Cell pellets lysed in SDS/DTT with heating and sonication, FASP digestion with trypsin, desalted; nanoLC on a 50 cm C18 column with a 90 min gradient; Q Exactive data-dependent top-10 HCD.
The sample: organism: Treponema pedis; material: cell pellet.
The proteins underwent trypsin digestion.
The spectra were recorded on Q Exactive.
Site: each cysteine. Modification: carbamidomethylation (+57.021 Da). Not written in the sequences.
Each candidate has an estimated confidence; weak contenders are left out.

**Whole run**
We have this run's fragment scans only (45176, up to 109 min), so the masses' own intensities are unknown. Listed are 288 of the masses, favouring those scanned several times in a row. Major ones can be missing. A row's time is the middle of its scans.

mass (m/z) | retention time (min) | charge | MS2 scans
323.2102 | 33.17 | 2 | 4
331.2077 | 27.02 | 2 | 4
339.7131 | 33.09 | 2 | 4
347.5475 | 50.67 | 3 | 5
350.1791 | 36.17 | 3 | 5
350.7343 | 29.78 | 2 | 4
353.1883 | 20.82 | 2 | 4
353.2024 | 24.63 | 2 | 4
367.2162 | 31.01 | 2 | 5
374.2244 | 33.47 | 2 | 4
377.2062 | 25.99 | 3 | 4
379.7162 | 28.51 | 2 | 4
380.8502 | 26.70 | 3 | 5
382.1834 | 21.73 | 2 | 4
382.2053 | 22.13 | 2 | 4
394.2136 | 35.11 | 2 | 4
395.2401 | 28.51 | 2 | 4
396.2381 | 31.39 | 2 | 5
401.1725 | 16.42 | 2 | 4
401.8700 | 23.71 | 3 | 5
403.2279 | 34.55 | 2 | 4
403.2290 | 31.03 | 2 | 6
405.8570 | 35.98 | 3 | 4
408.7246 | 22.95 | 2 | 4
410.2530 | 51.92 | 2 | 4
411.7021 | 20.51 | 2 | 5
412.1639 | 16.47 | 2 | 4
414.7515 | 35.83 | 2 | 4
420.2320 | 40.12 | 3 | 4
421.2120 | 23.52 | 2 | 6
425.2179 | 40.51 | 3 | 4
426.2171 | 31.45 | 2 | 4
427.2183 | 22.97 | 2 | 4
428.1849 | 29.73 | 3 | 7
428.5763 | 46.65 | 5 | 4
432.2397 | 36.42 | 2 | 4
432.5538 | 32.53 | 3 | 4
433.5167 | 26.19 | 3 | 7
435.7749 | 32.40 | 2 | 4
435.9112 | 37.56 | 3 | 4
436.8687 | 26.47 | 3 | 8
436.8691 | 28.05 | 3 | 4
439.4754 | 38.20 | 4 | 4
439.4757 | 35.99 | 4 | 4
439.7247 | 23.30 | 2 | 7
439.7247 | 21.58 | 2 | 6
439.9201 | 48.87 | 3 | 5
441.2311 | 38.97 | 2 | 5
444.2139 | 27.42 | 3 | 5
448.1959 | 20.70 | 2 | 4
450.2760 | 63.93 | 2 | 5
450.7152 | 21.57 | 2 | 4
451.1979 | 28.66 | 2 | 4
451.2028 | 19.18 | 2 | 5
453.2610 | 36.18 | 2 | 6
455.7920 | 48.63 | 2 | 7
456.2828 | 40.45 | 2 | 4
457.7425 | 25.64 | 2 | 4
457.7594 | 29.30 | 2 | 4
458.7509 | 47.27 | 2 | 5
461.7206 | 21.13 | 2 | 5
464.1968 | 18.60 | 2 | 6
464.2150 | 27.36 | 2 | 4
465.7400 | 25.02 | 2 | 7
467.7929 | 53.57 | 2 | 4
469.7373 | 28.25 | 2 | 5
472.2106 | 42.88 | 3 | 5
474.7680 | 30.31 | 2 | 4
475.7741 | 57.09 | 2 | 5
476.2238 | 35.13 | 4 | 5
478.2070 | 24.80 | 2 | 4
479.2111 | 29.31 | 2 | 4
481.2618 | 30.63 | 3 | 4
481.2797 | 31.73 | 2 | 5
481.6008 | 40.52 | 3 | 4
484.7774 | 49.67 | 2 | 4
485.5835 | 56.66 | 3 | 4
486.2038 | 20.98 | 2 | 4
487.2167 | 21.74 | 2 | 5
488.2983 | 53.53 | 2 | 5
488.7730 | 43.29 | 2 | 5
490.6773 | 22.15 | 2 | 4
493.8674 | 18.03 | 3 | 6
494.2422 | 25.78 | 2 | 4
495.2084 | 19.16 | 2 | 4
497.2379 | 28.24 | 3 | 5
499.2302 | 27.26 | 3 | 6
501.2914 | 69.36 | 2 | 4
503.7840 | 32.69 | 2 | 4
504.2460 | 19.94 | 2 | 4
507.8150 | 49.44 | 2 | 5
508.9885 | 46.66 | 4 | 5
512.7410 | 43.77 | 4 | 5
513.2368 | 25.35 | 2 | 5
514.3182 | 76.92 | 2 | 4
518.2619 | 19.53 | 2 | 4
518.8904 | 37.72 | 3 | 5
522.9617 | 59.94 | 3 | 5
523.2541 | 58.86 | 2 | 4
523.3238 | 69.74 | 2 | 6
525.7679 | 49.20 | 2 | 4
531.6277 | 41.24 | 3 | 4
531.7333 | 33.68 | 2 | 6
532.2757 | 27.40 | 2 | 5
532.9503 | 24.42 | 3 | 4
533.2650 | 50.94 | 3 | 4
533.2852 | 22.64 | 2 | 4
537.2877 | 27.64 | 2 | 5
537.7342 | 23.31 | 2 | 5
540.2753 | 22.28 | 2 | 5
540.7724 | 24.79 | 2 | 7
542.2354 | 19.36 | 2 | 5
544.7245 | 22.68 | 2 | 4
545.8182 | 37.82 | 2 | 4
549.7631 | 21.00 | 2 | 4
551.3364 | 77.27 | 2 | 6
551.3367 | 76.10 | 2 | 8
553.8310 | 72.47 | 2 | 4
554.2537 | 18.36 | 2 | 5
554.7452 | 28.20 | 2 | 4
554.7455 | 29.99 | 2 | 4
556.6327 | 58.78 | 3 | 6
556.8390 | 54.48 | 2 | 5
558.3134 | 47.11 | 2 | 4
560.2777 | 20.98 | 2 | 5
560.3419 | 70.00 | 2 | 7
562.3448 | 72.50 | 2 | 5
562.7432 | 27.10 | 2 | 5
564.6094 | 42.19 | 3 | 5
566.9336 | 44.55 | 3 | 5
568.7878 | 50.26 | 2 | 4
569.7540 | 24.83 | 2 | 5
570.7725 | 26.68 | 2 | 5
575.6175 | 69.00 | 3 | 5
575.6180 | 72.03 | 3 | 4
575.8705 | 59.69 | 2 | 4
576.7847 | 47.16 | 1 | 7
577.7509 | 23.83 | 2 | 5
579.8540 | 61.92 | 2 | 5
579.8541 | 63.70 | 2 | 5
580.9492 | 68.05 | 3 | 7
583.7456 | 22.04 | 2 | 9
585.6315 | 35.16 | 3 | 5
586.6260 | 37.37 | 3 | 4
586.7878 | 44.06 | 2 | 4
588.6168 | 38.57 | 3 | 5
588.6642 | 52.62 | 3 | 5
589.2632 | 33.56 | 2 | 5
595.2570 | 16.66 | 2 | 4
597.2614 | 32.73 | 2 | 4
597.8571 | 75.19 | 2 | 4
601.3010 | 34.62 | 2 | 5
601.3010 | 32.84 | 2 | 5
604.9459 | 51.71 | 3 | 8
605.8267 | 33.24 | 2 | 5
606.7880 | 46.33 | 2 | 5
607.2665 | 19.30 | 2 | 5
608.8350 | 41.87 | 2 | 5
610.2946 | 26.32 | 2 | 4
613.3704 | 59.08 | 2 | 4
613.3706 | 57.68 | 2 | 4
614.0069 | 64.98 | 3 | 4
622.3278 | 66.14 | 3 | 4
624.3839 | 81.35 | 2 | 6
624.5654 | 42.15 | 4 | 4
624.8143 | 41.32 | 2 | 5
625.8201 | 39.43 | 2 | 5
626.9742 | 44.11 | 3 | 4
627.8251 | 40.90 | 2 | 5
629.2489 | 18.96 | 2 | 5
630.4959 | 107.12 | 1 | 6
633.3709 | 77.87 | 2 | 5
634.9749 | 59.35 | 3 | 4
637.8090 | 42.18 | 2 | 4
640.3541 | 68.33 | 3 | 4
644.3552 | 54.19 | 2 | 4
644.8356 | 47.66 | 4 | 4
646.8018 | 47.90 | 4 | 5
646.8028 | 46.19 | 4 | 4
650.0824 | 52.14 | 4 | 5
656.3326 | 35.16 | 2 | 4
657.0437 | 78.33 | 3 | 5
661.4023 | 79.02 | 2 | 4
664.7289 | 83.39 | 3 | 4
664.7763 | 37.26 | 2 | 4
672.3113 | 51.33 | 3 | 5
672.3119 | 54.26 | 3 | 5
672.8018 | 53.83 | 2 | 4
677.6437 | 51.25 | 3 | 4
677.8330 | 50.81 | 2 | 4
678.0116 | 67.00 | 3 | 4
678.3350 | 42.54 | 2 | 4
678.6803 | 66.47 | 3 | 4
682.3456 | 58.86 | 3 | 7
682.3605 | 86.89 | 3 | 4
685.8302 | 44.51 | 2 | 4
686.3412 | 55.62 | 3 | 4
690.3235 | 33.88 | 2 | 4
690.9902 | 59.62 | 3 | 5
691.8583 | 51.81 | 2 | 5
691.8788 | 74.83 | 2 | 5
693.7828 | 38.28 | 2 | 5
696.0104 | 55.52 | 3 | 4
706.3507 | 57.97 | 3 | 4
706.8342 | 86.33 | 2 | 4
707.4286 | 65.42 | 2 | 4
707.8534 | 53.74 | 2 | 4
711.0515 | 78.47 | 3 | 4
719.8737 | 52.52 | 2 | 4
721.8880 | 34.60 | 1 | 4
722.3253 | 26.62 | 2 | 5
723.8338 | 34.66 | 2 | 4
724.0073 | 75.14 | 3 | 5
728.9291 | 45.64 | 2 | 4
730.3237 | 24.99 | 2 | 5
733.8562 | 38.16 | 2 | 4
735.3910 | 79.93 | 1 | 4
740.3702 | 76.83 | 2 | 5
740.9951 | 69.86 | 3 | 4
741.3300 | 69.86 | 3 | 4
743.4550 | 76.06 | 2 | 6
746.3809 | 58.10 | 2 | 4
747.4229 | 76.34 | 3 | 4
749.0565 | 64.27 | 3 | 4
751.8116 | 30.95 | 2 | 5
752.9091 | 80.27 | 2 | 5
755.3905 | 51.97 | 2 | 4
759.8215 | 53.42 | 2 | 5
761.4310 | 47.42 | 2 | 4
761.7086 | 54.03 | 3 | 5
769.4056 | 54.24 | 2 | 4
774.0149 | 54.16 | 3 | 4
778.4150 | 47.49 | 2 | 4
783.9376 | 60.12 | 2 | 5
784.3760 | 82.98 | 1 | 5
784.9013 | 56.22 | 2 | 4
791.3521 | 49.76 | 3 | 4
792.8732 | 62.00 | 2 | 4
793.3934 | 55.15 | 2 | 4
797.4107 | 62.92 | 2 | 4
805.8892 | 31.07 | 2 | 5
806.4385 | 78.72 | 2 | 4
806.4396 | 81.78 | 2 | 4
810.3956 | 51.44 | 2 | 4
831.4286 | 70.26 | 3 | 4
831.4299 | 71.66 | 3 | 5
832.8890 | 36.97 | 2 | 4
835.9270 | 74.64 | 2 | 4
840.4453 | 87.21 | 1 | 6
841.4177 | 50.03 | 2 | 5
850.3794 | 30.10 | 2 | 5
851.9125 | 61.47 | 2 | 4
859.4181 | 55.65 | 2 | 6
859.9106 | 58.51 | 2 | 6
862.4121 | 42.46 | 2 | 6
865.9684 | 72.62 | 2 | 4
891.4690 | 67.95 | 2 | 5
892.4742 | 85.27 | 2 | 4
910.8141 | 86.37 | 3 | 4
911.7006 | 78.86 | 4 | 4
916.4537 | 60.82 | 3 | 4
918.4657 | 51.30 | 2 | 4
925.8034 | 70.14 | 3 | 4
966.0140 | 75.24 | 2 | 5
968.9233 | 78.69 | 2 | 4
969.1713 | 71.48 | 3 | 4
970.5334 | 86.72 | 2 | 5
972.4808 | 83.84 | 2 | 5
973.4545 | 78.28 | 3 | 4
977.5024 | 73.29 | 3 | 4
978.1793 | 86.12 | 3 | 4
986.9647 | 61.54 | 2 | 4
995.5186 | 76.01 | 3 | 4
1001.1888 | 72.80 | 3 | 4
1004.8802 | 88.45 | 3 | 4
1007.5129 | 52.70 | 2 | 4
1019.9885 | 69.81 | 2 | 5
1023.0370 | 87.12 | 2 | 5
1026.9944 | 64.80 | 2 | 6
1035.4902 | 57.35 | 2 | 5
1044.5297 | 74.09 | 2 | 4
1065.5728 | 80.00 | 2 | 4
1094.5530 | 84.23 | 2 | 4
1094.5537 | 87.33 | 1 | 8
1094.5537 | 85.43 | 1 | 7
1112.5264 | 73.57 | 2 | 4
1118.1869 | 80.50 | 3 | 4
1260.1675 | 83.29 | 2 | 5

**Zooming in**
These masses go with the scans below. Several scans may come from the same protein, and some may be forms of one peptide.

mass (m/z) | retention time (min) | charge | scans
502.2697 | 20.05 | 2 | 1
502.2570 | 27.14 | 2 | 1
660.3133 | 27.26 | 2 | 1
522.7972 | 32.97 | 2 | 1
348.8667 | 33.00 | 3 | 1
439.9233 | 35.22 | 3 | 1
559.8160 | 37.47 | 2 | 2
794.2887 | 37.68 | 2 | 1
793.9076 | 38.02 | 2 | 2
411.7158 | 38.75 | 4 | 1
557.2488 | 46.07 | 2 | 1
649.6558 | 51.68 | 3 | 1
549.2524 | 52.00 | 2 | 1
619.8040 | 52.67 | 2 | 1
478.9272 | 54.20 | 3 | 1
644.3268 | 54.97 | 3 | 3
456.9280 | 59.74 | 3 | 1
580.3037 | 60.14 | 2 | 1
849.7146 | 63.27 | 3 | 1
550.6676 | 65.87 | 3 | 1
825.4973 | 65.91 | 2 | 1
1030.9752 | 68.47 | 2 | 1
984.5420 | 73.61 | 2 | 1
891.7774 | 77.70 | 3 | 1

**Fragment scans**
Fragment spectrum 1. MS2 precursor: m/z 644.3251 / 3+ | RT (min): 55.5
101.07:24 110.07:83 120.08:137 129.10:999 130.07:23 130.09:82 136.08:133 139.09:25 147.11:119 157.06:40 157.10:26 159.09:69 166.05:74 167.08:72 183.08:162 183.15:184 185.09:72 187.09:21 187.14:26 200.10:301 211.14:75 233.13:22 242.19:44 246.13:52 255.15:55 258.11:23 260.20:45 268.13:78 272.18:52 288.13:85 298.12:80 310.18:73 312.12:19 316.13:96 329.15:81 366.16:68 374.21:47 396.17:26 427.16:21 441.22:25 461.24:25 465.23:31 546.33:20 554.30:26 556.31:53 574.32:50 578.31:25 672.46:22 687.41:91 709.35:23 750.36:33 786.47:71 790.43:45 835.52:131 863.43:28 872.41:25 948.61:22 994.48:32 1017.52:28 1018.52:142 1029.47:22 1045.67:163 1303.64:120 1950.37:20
Annotated peaks:
m/z 147.11: y1 +K
m/z 310.18: y2 +Y
m/z 441.22: y3 +M
m/z 554.30: y4 +L
m/z 790.43: y6 +HV
m/z 461.24: y7^2 +M
m/z 1018.52: y8 +P
m/z 1303.64: y11 +PST
m/z 200.10: b2 +AQ
m/z 329.15: b3 +E
m/z 129.10: y1-H2O
m/z 130.09: y1-NH3
m/z 183.08: b2-NH3
m/z 312.12: b3-NH3
m/z 366.16: internal PMH
m/z 465.23: internal PMHV
m/z 578.31: internal PMHVL
m/z 101.07: imm Q
m/z 110.07: imm H
m/z 136.08: imm Y
m/z 159.09: imm W
Potential peptides:
1. AQEWIPSTPMHVLMYK, probability 50%
2. AQEWLPSTPMHVIMYK, probability 50%
The I/L forms fit the peaks equally well.
Protein: Glutamate--tRNA ligase (gltX, S5ZYS3, Treponema pedis)

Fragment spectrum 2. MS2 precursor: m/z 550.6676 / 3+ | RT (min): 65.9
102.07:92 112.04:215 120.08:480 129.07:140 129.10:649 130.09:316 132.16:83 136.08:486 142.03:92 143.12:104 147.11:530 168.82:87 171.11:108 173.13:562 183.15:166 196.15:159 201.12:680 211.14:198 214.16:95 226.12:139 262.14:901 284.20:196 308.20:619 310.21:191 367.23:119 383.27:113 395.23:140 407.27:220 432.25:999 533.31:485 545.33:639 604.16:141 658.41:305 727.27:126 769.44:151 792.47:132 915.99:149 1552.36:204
Annotated peaks:
m/z 147.11: y1 +K
m/z 262.14: y2 +D
m/z 432.25: y4 +GI
m/z 545.33: y5 +L
m/z 658.41: y6 +I
m/z 201.12: b2 +IS
m/z 395.23: b4 +PP
m/z 129.10: y1-H2O
m/z 130.09: y1-NH3
m/z 769.44: y7-NH3
m/z 173.13: a2
m/z 367.23: a4
m/z 143.12: internal LG-CO
m/z 171.11: internal LG
m/z 183.15: internal PL-CO
m/z 211.14: internal PL
m/z 284.20: internal ILG
m/z 308.20: internal PPL
m/z 310.21: internal PLV
m/z 407.27: internal PPLV
Potential peptides:
1. ISPPLVGSIQILGIDK, probability 90%
Protein: Glutamate--tRNA ligase (gltX, S5ZYS3, Treponema pedis)

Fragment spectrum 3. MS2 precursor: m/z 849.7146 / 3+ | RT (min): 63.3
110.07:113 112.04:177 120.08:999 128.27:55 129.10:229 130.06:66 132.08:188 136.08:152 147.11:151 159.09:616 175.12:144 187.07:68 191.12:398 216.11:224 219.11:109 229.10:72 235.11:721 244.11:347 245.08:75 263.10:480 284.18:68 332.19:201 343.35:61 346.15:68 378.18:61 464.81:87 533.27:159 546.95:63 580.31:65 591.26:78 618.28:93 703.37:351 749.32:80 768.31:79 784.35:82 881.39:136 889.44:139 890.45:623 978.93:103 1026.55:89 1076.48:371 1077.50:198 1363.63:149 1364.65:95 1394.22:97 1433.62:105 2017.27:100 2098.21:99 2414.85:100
Annotated peaks:
m/z 147.11: y1 +K
m/z 332.19: y3 +GQ
m/z 618.28: y6 +GND
m/z 749.32: y7 +M
m/z 1076.48: y10 +PMV
m/z 978.93: y17^2
m/z 219.11: b2 +AF
m/z 591.26: b5 +GWE
m/z 129.10: y1-H2O
m/z 191.12: a2
m/z 768.31: internal PPEFCH
m/z 784.35: internal PEFCHL
m/z 110.07: imm H
m/z 120.08: imm F
m/z 159.09: imm W
Potential peptides:
1. AFGWEPPEFCHLPMVMGNDGQK, probability 90%
Protein: Glutamate--tRNA ligase (gltX, S5ZYS3, Treponema pedis)

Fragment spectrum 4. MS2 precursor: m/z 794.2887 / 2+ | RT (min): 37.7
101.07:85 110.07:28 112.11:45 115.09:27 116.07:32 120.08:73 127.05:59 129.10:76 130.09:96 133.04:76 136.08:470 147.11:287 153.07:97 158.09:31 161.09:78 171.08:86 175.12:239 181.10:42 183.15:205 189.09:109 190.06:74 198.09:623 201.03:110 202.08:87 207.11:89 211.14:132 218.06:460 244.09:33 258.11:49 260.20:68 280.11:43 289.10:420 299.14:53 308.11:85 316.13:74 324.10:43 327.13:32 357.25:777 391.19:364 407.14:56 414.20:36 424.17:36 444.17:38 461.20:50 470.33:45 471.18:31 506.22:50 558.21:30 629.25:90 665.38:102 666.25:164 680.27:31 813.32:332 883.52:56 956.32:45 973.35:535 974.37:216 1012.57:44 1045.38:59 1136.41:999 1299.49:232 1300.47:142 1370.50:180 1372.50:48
Annotated peaks:
m/z 175.12: y1 +R
m/z 391.19: y3 +SE
m/z 506.22: y4 +D
m/z 666.25: y5 +C
m/z 813.32: y6 +F
m/z 973.35: y7 +C
m/z 1136.41: y8 +Y
m/z 1299.49: y9 +Y
m/z 1370.50: y10 +A
m/z 218.06: b2 +GC
m/z 289.10: b3 +A
m/z 158.09: y1-NH3
m/z 956.32: y7-NH3
m/z 190.06: a2
m/z 280.11: internal CF-CO
m/z 308.11: internal CF
m/z 324.10: internal YC
m/z 120.08: imm F
m/z 133.04: imm C(cam)
m/z 136.08: imm Y
Potential peptides:
1. GCAYYCFCDSER, probability 99%
Protein: Glutamate--tRNA ligase (gltX, S5ZYS3, Treponema pedis)

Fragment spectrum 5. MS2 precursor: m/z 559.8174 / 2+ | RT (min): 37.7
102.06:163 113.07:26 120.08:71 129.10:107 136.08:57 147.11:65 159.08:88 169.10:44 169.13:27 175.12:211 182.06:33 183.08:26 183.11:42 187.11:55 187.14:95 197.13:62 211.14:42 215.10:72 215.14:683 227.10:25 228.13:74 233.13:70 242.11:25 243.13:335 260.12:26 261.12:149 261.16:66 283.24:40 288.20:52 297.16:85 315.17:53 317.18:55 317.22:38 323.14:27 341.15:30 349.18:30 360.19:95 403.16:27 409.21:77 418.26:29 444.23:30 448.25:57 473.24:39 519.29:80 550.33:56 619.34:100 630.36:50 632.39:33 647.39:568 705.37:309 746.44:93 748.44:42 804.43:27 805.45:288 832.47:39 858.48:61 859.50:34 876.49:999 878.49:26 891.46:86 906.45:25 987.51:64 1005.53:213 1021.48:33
Annotated peaks:
m/z 175.12: y1 +R
m/z 288.20: y2 +I
m/z 550.33: y4 +YV
m/z 647.39: y5 +P
m/z 748.44: y6 +T
m/z 805.45: y7 +G
m/z 876.49: y8 +A
m/z 1005.53: y9 +E
m/z 243.13: b2 +LE
m/z 630.36: y5-NH3
m/z 858.48: y8-H2O
m/z 215.14: a2
m/z 159.08: internal GT
m/z 233.13: internal PY-CO
m/z 261.12: internal PY
m/z 360.19: internal PYV
m/z 102.06: imm E
m/z 136.08: imm Y
Potential peptides:
1. LEAGTPYVIR, probability 99%
Protein: Glutamate--tRNA ligase (gltX, S5ZYS3, Treponema pedis)

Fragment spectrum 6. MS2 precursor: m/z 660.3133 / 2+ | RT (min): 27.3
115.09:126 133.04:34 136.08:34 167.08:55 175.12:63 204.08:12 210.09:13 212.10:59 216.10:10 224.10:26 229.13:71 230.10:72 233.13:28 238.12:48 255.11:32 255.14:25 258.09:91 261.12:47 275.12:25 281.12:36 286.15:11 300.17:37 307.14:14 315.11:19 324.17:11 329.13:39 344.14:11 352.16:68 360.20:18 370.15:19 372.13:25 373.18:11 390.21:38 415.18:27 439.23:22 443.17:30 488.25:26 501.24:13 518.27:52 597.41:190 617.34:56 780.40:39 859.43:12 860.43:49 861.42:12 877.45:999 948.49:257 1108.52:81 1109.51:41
Annotated peaks:
m/z 175.12: y1 +R
m/z 390.21: y3 +SQ
m/z 518.27: y4 +Q
m/z 617.34: y5 +V
m/z 780.40: y6 +Y
m/z 877.45: y7 +P
m/z 439.23: y7^2
m/z 948.49: y8 +A
m/z 1108.52: y9 +C
m/z 212.10: b3 +GGP
m/z 372.13: b4 +C
m/z 443.17: b5 +A
m/z 286.15: y2-NH3
m/z 373.18: y3-NH3
m/z 501.24: y4-NH3
m/z 860.43: y7-NH3
m/z 344.14: a4
m/z 415.18: a5
m/z 216.10: internal QS
m/z 230.10: internal PC-CO
m/z 233.13: internal PY-CO
m/z 258.09: internal PC
m/z 261.12: internal PY
m/z 315.11: internal GPC
m/z 329.13: internal PCA
m/z 488.25: internal PYVQ
m/z 133.04: imm C(cam)
m/z 136.08: imm Y
Potential peptides:
1. GGPCAPYVQSQR, probability 99%
Protein: Glutamate--tRNA ligase (gltX, S5ZYS3, Treponema pedis)

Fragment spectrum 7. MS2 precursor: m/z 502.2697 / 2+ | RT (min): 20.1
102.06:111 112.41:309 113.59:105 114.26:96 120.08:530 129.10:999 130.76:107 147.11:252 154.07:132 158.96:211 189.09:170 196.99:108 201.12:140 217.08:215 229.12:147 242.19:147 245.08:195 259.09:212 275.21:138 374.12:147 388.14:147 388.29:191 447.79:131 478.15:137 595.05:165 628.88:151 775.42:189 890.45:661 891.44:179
Annotated peaks:
m/z 147.11: y1 +K
m/z 275.21: y2 +K
m/z 388.29: y3 +L
m/z 775.42: y6 +EEE
m/z 890.45: y7 +D
m/z 229.12: b2 +ID
m/z 129.10: y1-H2O
m/z 201.12: a2
m/z 374.12: internal DEE
m/z 388.14: internal EEE
m/z 102.06: imm E
Potential peptides:
1. IDEEELKK, probability 99%
Protein: Glutamate--tRNA ligase (gltX, S5ZYS3, Treponema pedis)

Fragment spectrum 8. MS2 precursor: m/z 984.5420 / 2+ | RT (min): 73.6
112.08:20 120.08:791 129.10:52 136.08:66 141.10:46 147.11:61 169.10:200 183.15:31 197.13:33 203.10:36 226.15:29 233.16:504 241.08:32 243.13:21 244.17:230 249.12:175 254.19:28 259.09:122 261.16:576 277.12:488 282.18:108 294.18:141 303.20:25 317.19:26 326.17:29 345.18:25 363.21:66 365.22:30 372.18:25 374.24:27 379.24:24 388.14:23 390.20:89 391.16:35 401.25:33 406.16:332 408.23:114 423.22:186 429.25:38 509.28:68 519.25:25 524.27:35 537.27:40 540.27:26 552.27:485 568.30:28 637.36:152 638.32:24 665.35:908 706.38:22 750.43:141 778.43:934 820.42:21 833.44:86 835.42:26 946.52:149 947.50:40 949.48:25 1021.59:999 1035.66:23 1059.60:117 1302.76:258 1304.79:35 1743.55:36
Annotated peaks:
m/z 147.11: y1 +K
m/z 244.17: y2 +P
m/z 1021.59: y9
m/z 1302.76: y12 +PAI
m/z 261.16: b2 +FL
m/z 408.23: b3 +F
m/z 537.27: b4 +E
m/z 129.10: y1-H2O
m/z 226.15: y2-H2O
m/z 233.16: a2
m/z 509.28: a4
m/z 282.18: internal PAI
m/z 294.18: internal PPV
m/z 326.17: internal PVE
m/z 379.24: internal PAIP
m/z 390.20: internal LFE
m/z 406.16: internal FEE
m/z 423.22: internal PPVE
m/z 519.25: internal LFEE
m/z 552.27: internal PPVEE
m/z 568.30: internal PVEEI
m/z 665.35: internal PPVEEI
m/z 120.08: imm F
Potential peptides:
1. FLFEEPAIPPVEEIIPK, probability 90%
Protein: Glutamate--tRNA ligase (gltX, S5ZYS3, Treponema pedis)

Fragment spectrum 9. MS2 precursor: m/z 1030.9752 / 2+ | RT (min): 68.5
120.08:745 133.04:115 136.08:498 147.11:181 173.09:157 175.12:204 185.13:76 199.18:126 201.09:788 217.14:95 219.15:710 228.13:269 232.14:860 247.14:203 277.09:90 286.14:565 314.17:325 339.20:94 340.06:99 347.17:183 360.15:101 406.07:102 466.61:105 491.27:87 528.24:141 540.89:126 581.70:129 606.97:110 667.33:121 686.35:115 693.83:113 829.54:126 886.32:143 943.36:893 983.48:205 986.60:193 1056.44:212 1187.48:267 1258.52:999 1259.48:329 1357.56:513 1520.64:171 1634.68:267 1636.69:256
Annotated peaks:
m/z 175.12: y1 +R
m/z 232.14: y2 +G
m/z 347.17: y3 +D
m/z 886.32: y7
m/z 943.36: y8 +G
m/z 1056.44: y9 +L
m/z 1187.48: y10 +M
m/z 1258.52: y11 +A
m/z 1357.56: y12 +V
m/z 1520.64: y13 +Y
m/z 1634.68: y14 +N
m/z 201.09: b2 +EA
m/z 314.17: b3 +I
m/z 686.35: b6-H2O
m/z 173.09: a2
m/z 185.13: internal AI
m/z 228.13: internal IN
m/z 133.04: imm C(cam)
m/z 136.08: imm Y
Potential peptides:
1. EAIINYVAMLGCSYEDGR, probability 99%
Protein: Glutamate--tRNA ligase (gltX, S5ZYS3, Treponema pedis)

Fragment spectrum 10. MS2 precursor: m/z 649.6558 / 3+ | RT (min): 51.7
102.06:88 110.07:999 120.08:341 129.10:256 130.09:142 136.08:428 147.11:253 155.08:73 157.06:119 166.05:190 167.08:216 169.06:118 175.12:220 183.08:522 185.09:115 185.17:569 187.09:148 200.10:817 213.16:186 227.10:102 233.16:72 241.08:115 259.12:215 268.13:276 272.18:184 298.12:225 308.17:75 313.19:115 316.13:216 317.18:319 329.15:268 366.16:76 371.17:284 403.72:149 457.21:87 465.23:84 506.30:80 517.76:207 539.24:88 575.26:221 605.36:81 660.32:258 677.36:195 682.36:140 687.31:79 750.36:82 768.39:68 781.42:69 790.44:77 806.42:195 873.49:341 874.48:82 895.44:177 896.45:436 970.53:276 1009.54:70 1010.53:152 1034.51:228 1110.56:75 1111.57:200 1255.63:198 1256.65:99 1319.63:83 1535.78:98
Annotated peaks:
m/z 147.11: y1 +K
m/z 457.21: y3 +M(+15.99)Y
m/z 806.42: y6 +HVL
m/z 403.72: y6^2
m/z 1034.51: y8 +PM
m/z 517.76: y8^2
m/z 1319.63: y11 +PST
m/z 660.32: y11^2
m/z 200.10: b2 +AQ
m/z 329.15: b3 +E
m/z 129.10: y1-H2O
m/z 130.09: y1-NH3
m/z 506.30: y4-CH4SO
m/z 605.36: y5-CH4SO
m/z 183.08: b2-NH3
m/z 895.44: b8-H2O
m/z 366.16: internal PMH
m/z 465.23: internal PMHV
m/z 102.06: imm E
m/z 110.07: imm H
m/z 136.08: imm Y
Potential peptides:
1. AQEWIPSTPMHVLM(+15.99)YK, probability 45%
2. AQEWLPSTPMHVIM(+15.99)YK, probability 45%
The I/L forms fit the peaks equally well.
Protein: Glutamate--tRNA ligase (gltX, S5ZYS3, Treponema pedis)

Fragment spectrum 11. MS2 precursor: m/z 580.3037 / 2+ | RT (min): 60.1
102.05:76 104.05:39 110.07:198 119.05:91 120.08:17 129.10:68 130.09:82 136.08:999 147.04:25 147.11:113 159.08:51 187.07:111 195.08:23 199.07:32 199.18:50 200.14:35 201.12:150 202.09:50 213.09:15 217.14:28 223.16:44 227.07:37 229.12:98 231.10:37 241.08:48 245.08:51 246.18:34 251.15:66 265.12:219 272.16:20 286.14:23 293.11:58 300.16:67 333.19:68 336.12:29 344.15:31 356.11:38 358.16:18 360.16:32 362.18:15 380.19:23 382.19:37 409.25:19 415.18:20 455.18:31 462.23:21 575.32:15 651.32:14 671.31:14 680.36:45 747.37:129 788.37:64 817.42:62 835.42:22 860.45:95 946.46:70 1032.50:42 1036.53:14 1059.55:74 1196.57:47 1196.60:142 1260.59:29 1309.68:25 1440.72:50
Annotated peaks:
m/z 147.11: y1 +K
m/z 333.19: y2 +W
m/z 462.23: y3 +E
m/z 575.32: y4 +I
m/z 747.37: y6 +GD
m/z 860.45: y7 +L
m/z 187.07: b2 +DA
m/z 300.16: b3 +L
m/z 129.10: y1-H2O
m/z 130.09: y1-NH3
m/z 680.36: b7-H2O
m/z 159.08: a2
m/z 272.16: a3
m/z 102.05: imm E
Potential peptides:
1. DALLGDIEWK, probability 99%
Protein: Glutamate--tRNA ligase (gltX, S5ZYS3, Treponema pedis)
Likely co-fragmented peptide: YEEDLDIMLHLEHVGDYVK (4+, m/z 580.28): y2 246.18, b2 293.11, y3 409.25, y7 817.42, y8 946.46, y9 1059.55, y10 1196.60, y11 1309.68, y12 1440.72

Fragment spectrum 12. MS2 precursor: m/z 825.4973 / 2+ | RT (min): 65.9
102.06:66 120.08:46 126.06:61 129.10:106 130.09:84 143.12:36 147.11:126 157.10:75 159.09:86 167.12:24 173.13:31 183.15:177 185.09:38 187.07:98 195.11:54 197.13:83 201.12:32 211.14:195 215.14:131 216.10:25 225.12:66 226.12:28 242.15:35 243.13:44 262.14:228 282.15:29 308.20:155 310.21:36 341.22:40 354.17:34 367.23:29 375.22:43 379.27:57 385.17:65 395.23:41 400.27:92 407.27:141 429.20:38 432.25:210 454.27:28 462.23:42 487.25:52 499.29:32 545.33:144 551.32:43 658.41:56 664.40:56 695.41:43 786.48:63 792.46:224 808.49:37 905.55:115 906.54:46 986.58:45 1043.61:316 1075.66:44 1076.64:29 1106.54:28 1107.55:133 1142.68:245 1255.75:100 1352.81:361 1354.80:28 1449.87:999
The same neutral mass as scan 2, at another charge and at about the same time. The peaks in common include scan 2's b2, b4, y1, y2, y4, y5 and y6.
Annotated peaks:
m/z 147.11: y1 +K
m/z 262.14: y2 +D
m/z 375.22: y3 +I
m/z 432.25: y4 +G
m/z 545.33: y5 +L
m/z 658.41: y6 +I
m/z 786.48: y7 +Q
m/z 1043.61: y10 +GSI
m/z 1142.68: y11 +V
m/z 1352.81: y13 +PL
m/z 1449.87: y14 +P
m/z 201.12: b2 +IS
m/z 395.23: b4 +PP
m/z 664.40: b7 +LVG
m/z 129.10: y1-H2O
m/z 130.09: y1-NH3
m/z 173.13: a2
m/z 367.23: a4
m/z 157.10: internal VG
m/z 167.12: internal PP-CO
m/z 183.15: internal PL-CO
m/z 185.09: internal SP
m/z 195.11: internal PP
m/z 211.14: internal PL
m/z 242.15: internal IQ
m/z 282.15: internal SPP
m/z 308.20: internal PPL
m/z 310.21: internal PLV
m/z 407.27: internal PPLV
m/z 454.27: internal PLVGS
m/z 551.32: internal PPLVGS
Potential peptides:
1. ISPPLVGSIQILGIDK, probability 99%
Protein: Glutamate--tRNA ligase (gltX, S5ZYS3, Treponema pedis)

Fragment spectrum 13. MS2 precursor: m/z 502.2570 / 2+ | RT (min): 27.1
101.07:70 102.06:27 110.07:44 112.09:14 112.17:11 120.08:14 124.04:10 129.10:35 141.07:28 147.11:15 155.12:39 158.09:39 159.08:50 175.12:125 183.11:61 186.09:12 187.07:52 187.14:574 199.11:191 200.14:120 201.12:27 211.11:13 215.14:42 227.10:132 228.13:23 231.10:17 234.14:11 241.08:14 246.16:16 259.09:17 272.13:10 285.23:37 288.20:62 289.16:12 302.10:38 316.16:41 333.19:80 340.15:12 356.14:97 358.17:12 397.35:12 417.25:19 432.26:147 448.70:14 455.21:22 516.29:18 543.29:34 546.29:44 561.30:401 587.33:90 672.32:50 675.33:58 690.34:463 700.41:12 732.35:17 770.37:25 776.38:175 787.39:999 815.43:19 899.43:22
Annotated peaks:
m/z 175.12: y1 +R
m/z 288.20: y2 +I
m/z 417.25: y3 +E
m/z 546.29: y4 +E
m/z 675.33: y5 +E
m/z 776.38: y6 +T
m/z 228.13: b2 +NL
m/z 158.09: y1-NH3
m/z 211.11: b2-NH3
m/z 200.14: a2
m/z 102.06: imm E
m/z 112.09: imm R-NH3
Potential peptides:
1. NLTEEEIR, probability 90%
Protein: Glutamate--tRNA ligase (gltX, S5ZYS3, Treponema pedis)

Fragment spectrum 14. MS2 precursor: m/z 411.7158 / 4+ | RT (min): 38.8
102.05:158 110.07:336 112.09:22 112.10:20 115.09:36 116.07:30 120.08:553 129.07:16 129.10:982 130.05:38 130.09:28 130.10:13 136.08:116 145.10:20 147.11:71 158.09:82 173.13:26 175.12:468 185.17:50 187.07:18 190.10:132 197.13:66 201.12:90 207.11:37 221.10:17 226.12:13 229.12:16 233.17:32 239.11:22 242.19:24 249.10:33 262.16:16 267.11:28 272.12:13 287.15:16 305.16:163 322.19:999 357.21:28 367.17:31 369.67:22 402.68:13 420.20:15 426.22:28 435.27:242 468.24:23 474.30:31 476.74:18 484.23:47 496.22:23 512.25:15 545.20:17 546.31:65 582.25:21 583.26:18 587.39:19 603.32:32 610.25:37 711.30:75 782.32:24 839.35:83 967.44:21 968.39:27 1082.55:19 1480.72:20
Annotated peaks:
m/z 175.12: y1 +R
m/z 322.19: y2 +F
m/z 435.27: y3 +I
m/z 242.19: b2 +IK
m/z 357.21: b3 +D
m/z 426.22: b7^2
m/z 476.74: b8^2 +T
m/z 512.25: b9^2 +A
m/z 158.09: y1-NH3
m/z 305.16: y2-NH3
m/z 546.31: y4-H2O
m/z 603.32: y5-H2O
m/z 129.07: internal AG
m/z 187.07: internal GE
m/z 201.12: internal DL-CO
m/z 221.10: internal HT-H2O
m/z 229.12: internal DL
m/z 239.11: internal HT
m/z 249.10: internal EH-H2O
m/z 267.11: internal EH
m/z 367.17: internal HTAG
m/z 102.05: imm E
m/z 110.07: imm H
m/z 112.09: imm R-NH3
m/z 120.08: imm F
Potential peptides:
1. IKDLDEHTAGEIFR, probability 98%
Protein: Glutamate--tRNA ligase (gltX, S5ZYS3, Treponema pedis)

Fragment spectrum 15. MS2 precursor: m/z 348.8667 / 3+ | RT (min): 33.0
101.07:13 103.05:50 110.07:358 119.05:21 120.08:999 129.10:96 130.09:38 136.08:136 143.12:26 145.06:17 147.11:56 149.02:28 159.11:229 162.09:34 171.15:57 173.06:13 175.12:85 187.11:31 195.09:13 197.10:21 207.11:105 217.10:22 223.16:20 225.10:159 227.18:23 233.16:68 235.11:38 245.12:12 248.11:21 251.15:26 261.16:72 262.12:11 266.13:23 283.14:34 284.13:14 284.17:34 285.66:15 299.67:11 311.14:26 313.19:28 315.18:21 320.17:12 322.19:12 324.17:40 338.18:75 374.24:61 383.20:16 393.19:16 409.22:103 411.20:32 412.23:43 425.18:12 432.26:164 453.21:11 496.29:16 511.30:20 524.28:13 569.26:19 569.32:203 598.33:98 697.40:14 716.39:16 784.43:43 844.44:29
Annotated peaks:
m/z 147.11: y1 +K
m/z 374.24: y3 +LN
m/z 511.30: y4 +H
m/z 598.33: y5 +S
m/z 299.67: y5^2
m/z 697.40: y6 +V
m/z 261.16: b2 +LF
m/z 784.43: b7
m/z 129.10: y1-H2O
m/z 130.09: y1-NH3
m/z 233.16: a2
m/z 159.11: internal SV-CO
m/z 187.11: internal SV
m/z 197.10: internal SH-CO
m/z 207.11: internal FS-CO
m/z 217.10: internal FS-H2O
m/z 223.16: internal HL-CO
m/z 225.10: internal SH
m/z 235.11: internal FS
m/z 251.15: internal HL
m/z 320.17: internal SHL-H2O
m/z 324.17: internal VSH
m/z 338.18: internal SHL
m/z 411.20: internal SVSH
m/z 110.07: imm H
m/z 120.08: imm F
Potential peptides:
1. LFSVSHLNK, probability 99%
Protein: Glutamate--tRNA ligase (gltX, S5ZYS3, Treponema pedis)
Likely co-fragmented peptide: VVGAFHGLSR (3+, m/z 348.20): y1 175.12, y4 432.26, y5 569.32, y6 716.39, y8 844.44

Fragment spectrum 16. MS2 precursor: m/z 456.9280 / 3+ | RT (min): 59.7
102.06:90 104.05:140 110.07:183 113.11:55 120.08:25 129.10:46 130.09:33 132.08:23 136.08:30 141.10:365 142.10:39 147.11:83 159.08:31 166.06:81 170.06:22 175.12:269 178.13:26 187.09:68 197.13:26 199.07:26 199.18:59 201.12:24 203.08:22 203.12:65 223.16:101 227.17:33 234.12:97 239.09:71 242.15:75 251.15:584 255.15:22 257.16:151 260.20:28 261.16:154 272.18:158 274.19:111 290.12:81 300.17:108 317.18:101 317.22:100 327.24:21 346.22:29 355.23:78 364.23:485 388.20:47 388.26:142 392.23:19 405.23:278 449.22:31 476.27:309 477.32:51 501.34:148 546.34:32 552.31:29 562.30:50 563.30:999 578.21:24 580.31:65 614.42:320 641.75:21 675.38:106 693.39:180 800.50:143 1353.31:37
Annotated peaks:
m/z 175.12: y1 +R
m/z 274.19: y2 +V
m/z 405.23: y3 +M
m/z 476.27: y4 +A
m/z 563.30: y5 +S
m/z 251.15: b2 +LH
m/z 364.23: b3 +L
m/z 477.32: b4 +L
m/z 693.39: b6 +SE
m/z 257.16: y2-NH3
m/z 388.20: y3-NH3
m/z 346.22: b3-H2O
m/z 546.34: b5-H2O
m/z 675.38: b6-H2O
m/z 223.16: a2
m/z 159.08: internal SA
m/z 199.18: internal LL-CO
m/z 201.12: internal LS
m/z 203.08: internal AM
m/z 227.17: internal LL
m/z 290.12: internal SAM
m/z 102.06: imm E
m/z 104.05: imm M
m/z 110.07: imm H
Potential peptides:
1. LHLLSEISAMVR, probability 99%
Protein: Glutamate--tRNA ligase (gltX, S5ZYS3, Treponema pedis)
Likely co-fragmented peptide: IWILAGLK (2+, m/z 457.30): y1 147.11, y2 260.20, b2 300.17, y3 317.22, y4 388.26, y5 501.34, y6 614.42

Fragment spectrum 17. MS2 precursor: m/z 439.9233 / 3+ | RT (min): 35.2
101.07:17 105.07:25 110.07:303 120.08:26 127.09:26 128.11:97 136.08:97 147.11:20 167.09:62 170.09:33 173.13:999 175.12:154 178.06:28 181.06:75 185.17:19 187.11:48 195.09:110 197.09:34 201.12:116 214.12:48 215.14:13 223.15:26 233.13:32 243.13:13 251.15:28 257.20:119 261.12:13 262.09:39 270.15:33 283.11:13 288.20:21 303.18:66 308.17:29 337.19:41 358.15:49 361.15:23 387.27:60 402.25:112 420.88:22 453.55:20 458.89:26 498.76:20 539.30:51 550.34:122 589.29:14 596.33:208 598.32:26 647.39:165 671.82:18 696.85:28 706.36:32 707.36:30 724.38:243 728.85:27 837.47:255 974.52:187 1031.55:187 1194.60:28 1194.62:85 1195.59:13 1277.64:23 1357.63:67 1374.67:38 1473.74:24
Against scan 5, the neutral mass is about 199.13 Da heavier. The peaks in common include that scan's y1, y2, y4 and y5.
Annotated peaks:
m/z 175.12: y1 +R
m/z 288.20: y2 +I
m/z 387.27: y3 +V
m/z 550.34: y4 +Y
m/z 647.39: y5 +P
m/z 136.08: imm Y
Potential peptides:
1. AKLEAGTPYVIR, probability 85%
Protein: Glutamate--tRNA ligase (gltX, S5ZYS3, Treponema pedis)
Likely co-fragmented peptide: SIVNM(+15.99)YGHLQGHVQR (4+, m/z 439.48): b2 201.12, y2 303.18, y3 402.25, y4 539.30, y5 596.33, y6 724.38, y7 837.47, y9 1031.55

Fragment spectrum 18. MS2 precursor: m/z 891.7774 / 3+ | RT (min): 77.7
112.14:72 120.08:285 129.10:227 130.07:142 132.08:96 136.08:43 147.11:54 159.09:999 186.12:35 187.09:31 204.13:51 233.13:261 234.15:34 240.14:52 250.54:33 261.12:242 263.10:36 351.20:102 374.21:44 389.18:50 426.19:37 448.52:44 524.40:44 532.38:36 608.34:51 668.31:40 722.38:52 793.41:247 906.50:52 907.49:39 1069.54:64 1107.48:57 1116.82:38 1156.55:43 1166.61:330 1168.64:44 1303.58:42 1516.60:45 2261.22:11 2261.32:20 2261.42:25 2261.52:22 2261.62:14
Annotated peaks:
m/z 147.11: y1 +K
m/z 204.13: y2 +G
m/z 351.20: y3 +F
m/z 608.34: y6 +SGI
m/z 722.38: y7 +N
m/z 793.41: y8 +A
m/z 906.50: y9 +I
m/z 1069.54: y10 +Y
m/z 1166.61: y11 +P
m/z 1107.48: b9
m/z 129.10: y1-H2O
m/z 186.12: y2-H2O
m/z 240.14: b2-H2O
m/z 1303.58: b11-H2O
m/z 233.13: internal PY-CO
m/z 261.12: internal PY
m/z 120.08: imm F
m/z 136.08: imm Y
m/z 159.09: imm W
Potential peptides:
1. EKTDEELFDLTWPYIANSGIFGK, probability 90%
Protein: Glutamate--tRNA ligase (gltX, S5ZYS3, Treponema pedis)

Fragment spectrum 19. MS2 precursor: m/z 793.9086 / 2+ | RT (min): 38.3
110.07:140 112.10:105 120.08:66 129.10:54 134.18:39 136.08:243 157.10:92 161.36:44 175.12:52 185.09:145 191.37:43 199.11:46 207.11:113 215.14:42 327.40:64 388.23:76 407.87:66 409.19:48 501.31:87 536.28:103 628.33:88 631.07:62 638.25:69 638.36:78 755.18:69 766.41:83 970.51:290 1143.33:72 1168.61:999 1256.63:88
Annotated peaks:
m/z 175.12: y1 +R
m/z 388.23: y4 +GGV
m/z 501.31: y5 +I
m/z 638.36: y6 +H
m/z 766.41: y7 +Q
m/z 970.51: y9 +GF
m/z 536.28: y10^2 +T
m/z 1168.61: y11 +P
m/z 628.33: y12^2 +S
m/z 1256.63: b12
m/z 207.11: a2
m/z 129.10: internal GV-CO
m/z 157.10: internal GV
m/z 185.09: internal PS
m/z 199.11: internal PT
m/z 110.07: imm H
m/z 120.08: imm F
m/z 136.08: imm Y
Potential peptides:
1. YAPSPTGFQHIGGVR, probability 99%
Protein: Glutamate--tRNA ligase (gltX, S5ZYS3, Treponema pedis)

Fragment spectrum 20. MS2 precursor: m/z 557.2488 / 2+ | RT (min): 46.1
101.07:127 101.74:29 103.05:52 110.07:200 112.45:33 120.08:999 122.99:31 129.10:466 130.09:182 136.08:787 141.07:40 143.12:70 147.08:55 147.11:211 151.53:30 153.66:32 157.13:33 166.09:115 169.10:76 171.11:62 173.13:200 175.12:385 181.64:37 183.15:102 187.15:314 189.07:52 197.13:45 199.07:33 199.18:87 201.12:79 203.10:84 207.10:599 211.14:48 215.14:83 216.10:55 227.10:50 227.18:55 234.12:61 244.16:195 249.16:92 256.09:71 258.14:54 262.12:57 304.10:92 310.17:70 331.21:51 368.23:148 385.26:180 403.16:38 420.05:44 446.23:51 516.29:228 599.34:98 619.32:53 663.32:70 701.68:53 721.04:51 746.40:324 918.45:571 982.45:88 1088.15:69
Annotated peaks:
m/z 175.12: y1 +R
m/z 385.26: y3 +PI
m/z 516.29: y4 +M
m/z 663.32: y5 +M(+15.99)
m/z 982.45: y8 +GDF
m/z 189.07: b2 +MG
m/z 304.10: b3 +D
m/z 368.23: y3-NH3
m/z 599.34: y5-CH4SO
m/z 746.40: y6-CH4SO
m/z 918.45: y8-CH4SO
m/z 120.08: imm F
Potential peptides:
1. MGDFM(+15.99)MPIR, probability 98%
Protein: Glutamate--tRNA ligase (gltX, S5ZYS3, Treponema pedis)

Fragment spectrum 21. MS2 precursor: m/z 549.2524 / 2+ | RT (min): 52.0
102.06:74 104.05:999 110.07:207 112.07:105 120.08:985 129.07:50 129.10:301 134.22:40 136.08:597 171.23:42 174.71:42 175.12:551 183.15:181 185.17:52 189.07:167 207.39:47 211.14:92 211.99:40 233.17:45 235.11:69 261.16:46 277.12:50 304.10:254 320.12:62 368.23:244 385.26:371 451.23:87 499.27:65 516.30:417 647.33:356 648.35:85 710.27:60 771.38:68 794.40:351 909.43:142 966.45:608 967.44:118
Compared with scan 20, the neutral mass is about 15.99 Da lighter. Shared peaks include that scan's b2, b3, y1, y3 and y4. Moved by the same mass: that scan's y5 to 647.33, y8 to 966.45.
Annotated peaks:
m/z 175.12: y1 +R
m/z 385.26: y3 +PI
m/z 516.30: y4 +M
m/z 647.33: y5 +M
m/z 794.40: y6 +F
m/z 909.43: y7 +D
m/z 966.45: y8 +G
m/z 189.07: b2 +MG
m/z 304.10: b3 +D
m/z 368.23: y3-NH3
m/z 499.27: y4-NH3
m/z 183.15: internal PI-CO
m/z 211.14: internal PI
m/z 320.12: internal GDF
m/z 104.05: imm M
m/z 120.08: imm F
Potential peptides:
1. MGDFMMPIR, probability 99%
Protein: Glutamate--tRNA ligase (gltX, S5ZYS3, Treponema pedis)

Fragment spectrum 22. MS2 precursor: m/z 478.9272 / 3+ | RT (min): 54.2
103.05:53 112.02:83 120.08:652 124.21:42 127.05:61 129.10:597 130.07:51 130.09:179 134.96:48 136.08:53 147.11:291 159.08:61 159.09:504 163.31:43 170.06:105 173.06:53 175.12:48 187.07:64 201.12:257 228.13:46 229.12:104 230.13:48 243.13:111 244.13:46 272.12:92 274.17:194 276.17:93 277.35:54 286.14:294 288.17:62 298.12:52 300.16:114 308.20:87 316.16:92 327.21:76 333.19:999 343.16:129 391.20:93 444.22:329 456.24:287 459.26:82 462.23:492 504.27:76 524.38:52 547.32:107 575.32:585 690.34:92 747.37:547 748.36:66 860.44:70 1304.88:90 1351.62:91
Relative to scan 11, the neutral mass is about 275.17 Da heavier. The peaks in common include scan 11's y1, y2 and y6. Moved by the same mass: that scan's b2 to 462.23 (b4 here), b3 to 575.32 (b5 here).
Annotated peaks:
m/z 147.11: y1 +K
m/z 333.19: y2 +W
m/z 690.34: y5 +DIE
m/z 747.37: y6 +G
m/z 276.17: b2 +FK
m/z 391.20: b3 +D
m/z 462.23: b4 +A
m/z 575.32: b5 +L
m/z 860.44: b8 +LGD
m/z 129.10: y1-H2O
m/z 130.09: y1-NH3
m/z 316.16: y2-NH3
m/z 444.22: b4-H2O
m/z 547.32: a5
m/z 159.08: internal DA-CO
m/z 173.06: internal GD
m/z 187.07: internal DA
m/z 201.12: internal DI-CO
m/z 229.12: internal DI
m/z 243.13: internal IE
m/z 244.13: internal KD
m/z 286.14: internal LGD
m/z 300.16: internal DAL
m/z 120.08: imm F
m/z 159.09: imm W
Potential peptides:
1. FKDALLGDIEWK, probability 99%
Protein: Glutamate--tRNA ligase (gltX, S5ZYS3, Treponema pedis)

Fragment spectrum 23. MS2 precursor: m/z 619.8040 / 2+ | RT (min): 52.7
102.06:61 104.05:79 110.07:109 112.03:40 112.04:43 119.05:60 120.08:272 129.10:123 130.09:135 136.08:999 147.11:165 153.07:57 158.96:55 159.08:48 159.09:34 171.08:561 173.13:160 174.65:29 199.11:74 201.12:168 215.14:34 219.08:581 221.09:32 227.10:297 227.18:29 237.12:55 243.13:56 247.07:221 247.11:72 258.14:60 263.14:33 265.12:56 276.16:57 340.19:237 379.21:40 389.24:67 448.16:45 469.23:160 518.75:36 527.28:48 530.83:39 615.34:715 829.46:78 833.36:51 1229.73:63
Annotated peaks:
m/z 147.11: y1 +K
m/z 276.16: y2 +E
m/z 389.24: y3 +L
m/z 615.34: y5 +PE
m/z 247.07: b2 +DM
m/z 129.10: y1-H2O
m/z 130.09: y1-NH3
m/z 258.14: y2-H2O
m/z 219.08: a2
m/z 199.11: internal PE-CO
m/z 215.14: internal TL
m/z 227.10: internal PE
m/z 237.12: internal YT-CO
m/z 243.13: internal EL
m/z 247.11: internal YT-H2O
m/z 265.12: internal YT
m/z 340.19: internal LPE
m/z 469.23: internal PELE
m/z 102.06: imm E
m/z 104.05: imm M
m/z 136.08: imm Y
Potential peptides:
1. DMYTLPELEK, probability 99%
Protein: Glutamate--tRNA ligase (gltX, S5ZYS3, Treponema pedis)

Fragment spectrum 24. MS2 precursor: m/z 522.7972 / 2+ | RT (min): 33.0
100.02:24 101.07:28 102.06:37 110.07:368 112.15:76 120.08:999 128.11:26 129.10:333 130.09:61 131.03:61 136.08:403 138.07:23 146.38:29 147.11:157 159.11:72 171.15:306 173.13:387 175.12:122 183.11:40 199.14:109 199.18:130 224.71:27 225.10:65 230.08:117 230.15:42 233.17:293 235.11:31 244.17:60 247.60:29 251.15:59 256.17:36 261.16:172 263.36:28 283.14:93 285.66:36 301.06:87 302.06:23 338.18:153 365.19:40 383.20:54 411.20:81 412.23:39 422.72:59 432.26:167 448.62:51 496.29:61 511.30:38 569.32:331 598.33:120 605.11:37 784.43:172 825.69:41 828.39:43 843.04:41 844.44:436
The same neutral mass as scan 15, in a different charge state and at about the same time. The peaks in common include that scan's b2, b7, y1, y4 and y5.
Annotated peaks:
m/z 147.11: y1 +K
m/z 511.30: y4 +HLN
m/z 598.33: y5 +S
m/z 261.16: b2 +LF
m/z 784.43: b7
m/z 129.10: y1-H2O
m/z 130.09: y1-NH3
m/z 233.17: a2
m/z 338.18: internal SHL
m/z 365.19: internal HLN
m/z 411.20: internal SVSH
m/z 110.07: imm H
m/z 120.08: imm F
Potential peptides:
1. LFSVSHLNK, probability 95%
Protein: Glutamate--tRNA ligase (gltX, S5ZYS3, Treponema pedis)

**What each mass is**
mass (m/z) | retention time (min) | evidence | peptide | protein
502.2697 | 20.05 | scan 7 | IDEEELKK | gltX
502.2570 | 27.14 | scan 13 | NLTEEEIR | gltX
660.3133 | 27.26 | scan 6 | GGPCAPYVQSQR | gltX
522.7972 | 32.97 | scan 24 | LFSVSHLNK | gltX
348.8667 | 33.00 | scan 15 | LFSVSHLNK | gltX
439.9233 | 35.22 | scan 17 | AKLEAGTPYVIR | gltX
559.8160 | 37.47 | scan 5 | LEAGTPYVIR | gltX
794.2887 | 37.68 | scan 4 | GCAYYCFCDSER | gltX
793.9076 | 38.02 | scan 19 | YAPSPTGFQHIGGVR | gltX
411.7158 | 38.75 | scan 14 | IKDLDEHTAGEIFR | gltX
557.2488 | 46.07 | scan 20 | MGDFM(+15.99)MPIR | gltX
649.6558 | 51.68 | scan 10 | AQEWIPSTPMHVLM(+15.99)YK (I or L uncertain) | gltX
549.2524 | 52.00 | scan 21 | MGDFMMPIR | gltX
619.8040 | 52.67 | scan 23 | DMYTLPELEK | gltX
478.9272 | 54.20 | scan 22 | FKDALLGDIEWK | gltX
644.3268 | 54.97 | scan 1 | AQEWIPSTPMHVLMYK (I or L uncertain) | gltX
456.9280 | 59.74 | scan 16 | LHLLSEISAMVR | gltX
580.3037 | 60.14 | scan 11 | DALLGDIEWK | gltX
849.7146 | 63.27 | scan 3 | AFGWEPPEFCHLPMVMGNDGQK | gltX
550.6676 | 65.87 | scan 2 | ISPPLVGSIQILGIDK | gltX
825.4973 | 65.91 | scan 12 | ISPPLVGSIQILGIDK | gltX
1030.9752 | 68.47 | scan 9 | EAIINYVAMLGCSYEDGR | gltX
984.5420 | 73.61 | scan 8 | FLFEEPAIPPVEEIIPK | gltX
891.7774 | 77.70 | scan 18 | EKTDEELFDLTWPYIANSGIFGK | gltX

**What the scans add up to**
- Scans 1, 2, 3, 4, 5, 6, 7, 8, 9, 10, 11, 12, 13, 14, 15, 16, 17, 18, 19, 20, 21, 22, 23 and 24: 20 peptides of Glutamate--tRNA ligase (gltX, S5ZYS3, Treponema pedis). These scans cover residues 7-21, 75-86, 101-112, 135-154, 165-176, 214-251, 272-308, 328-358, 390-418, 439-452, 462-470 and 478-493 of its 506 residues.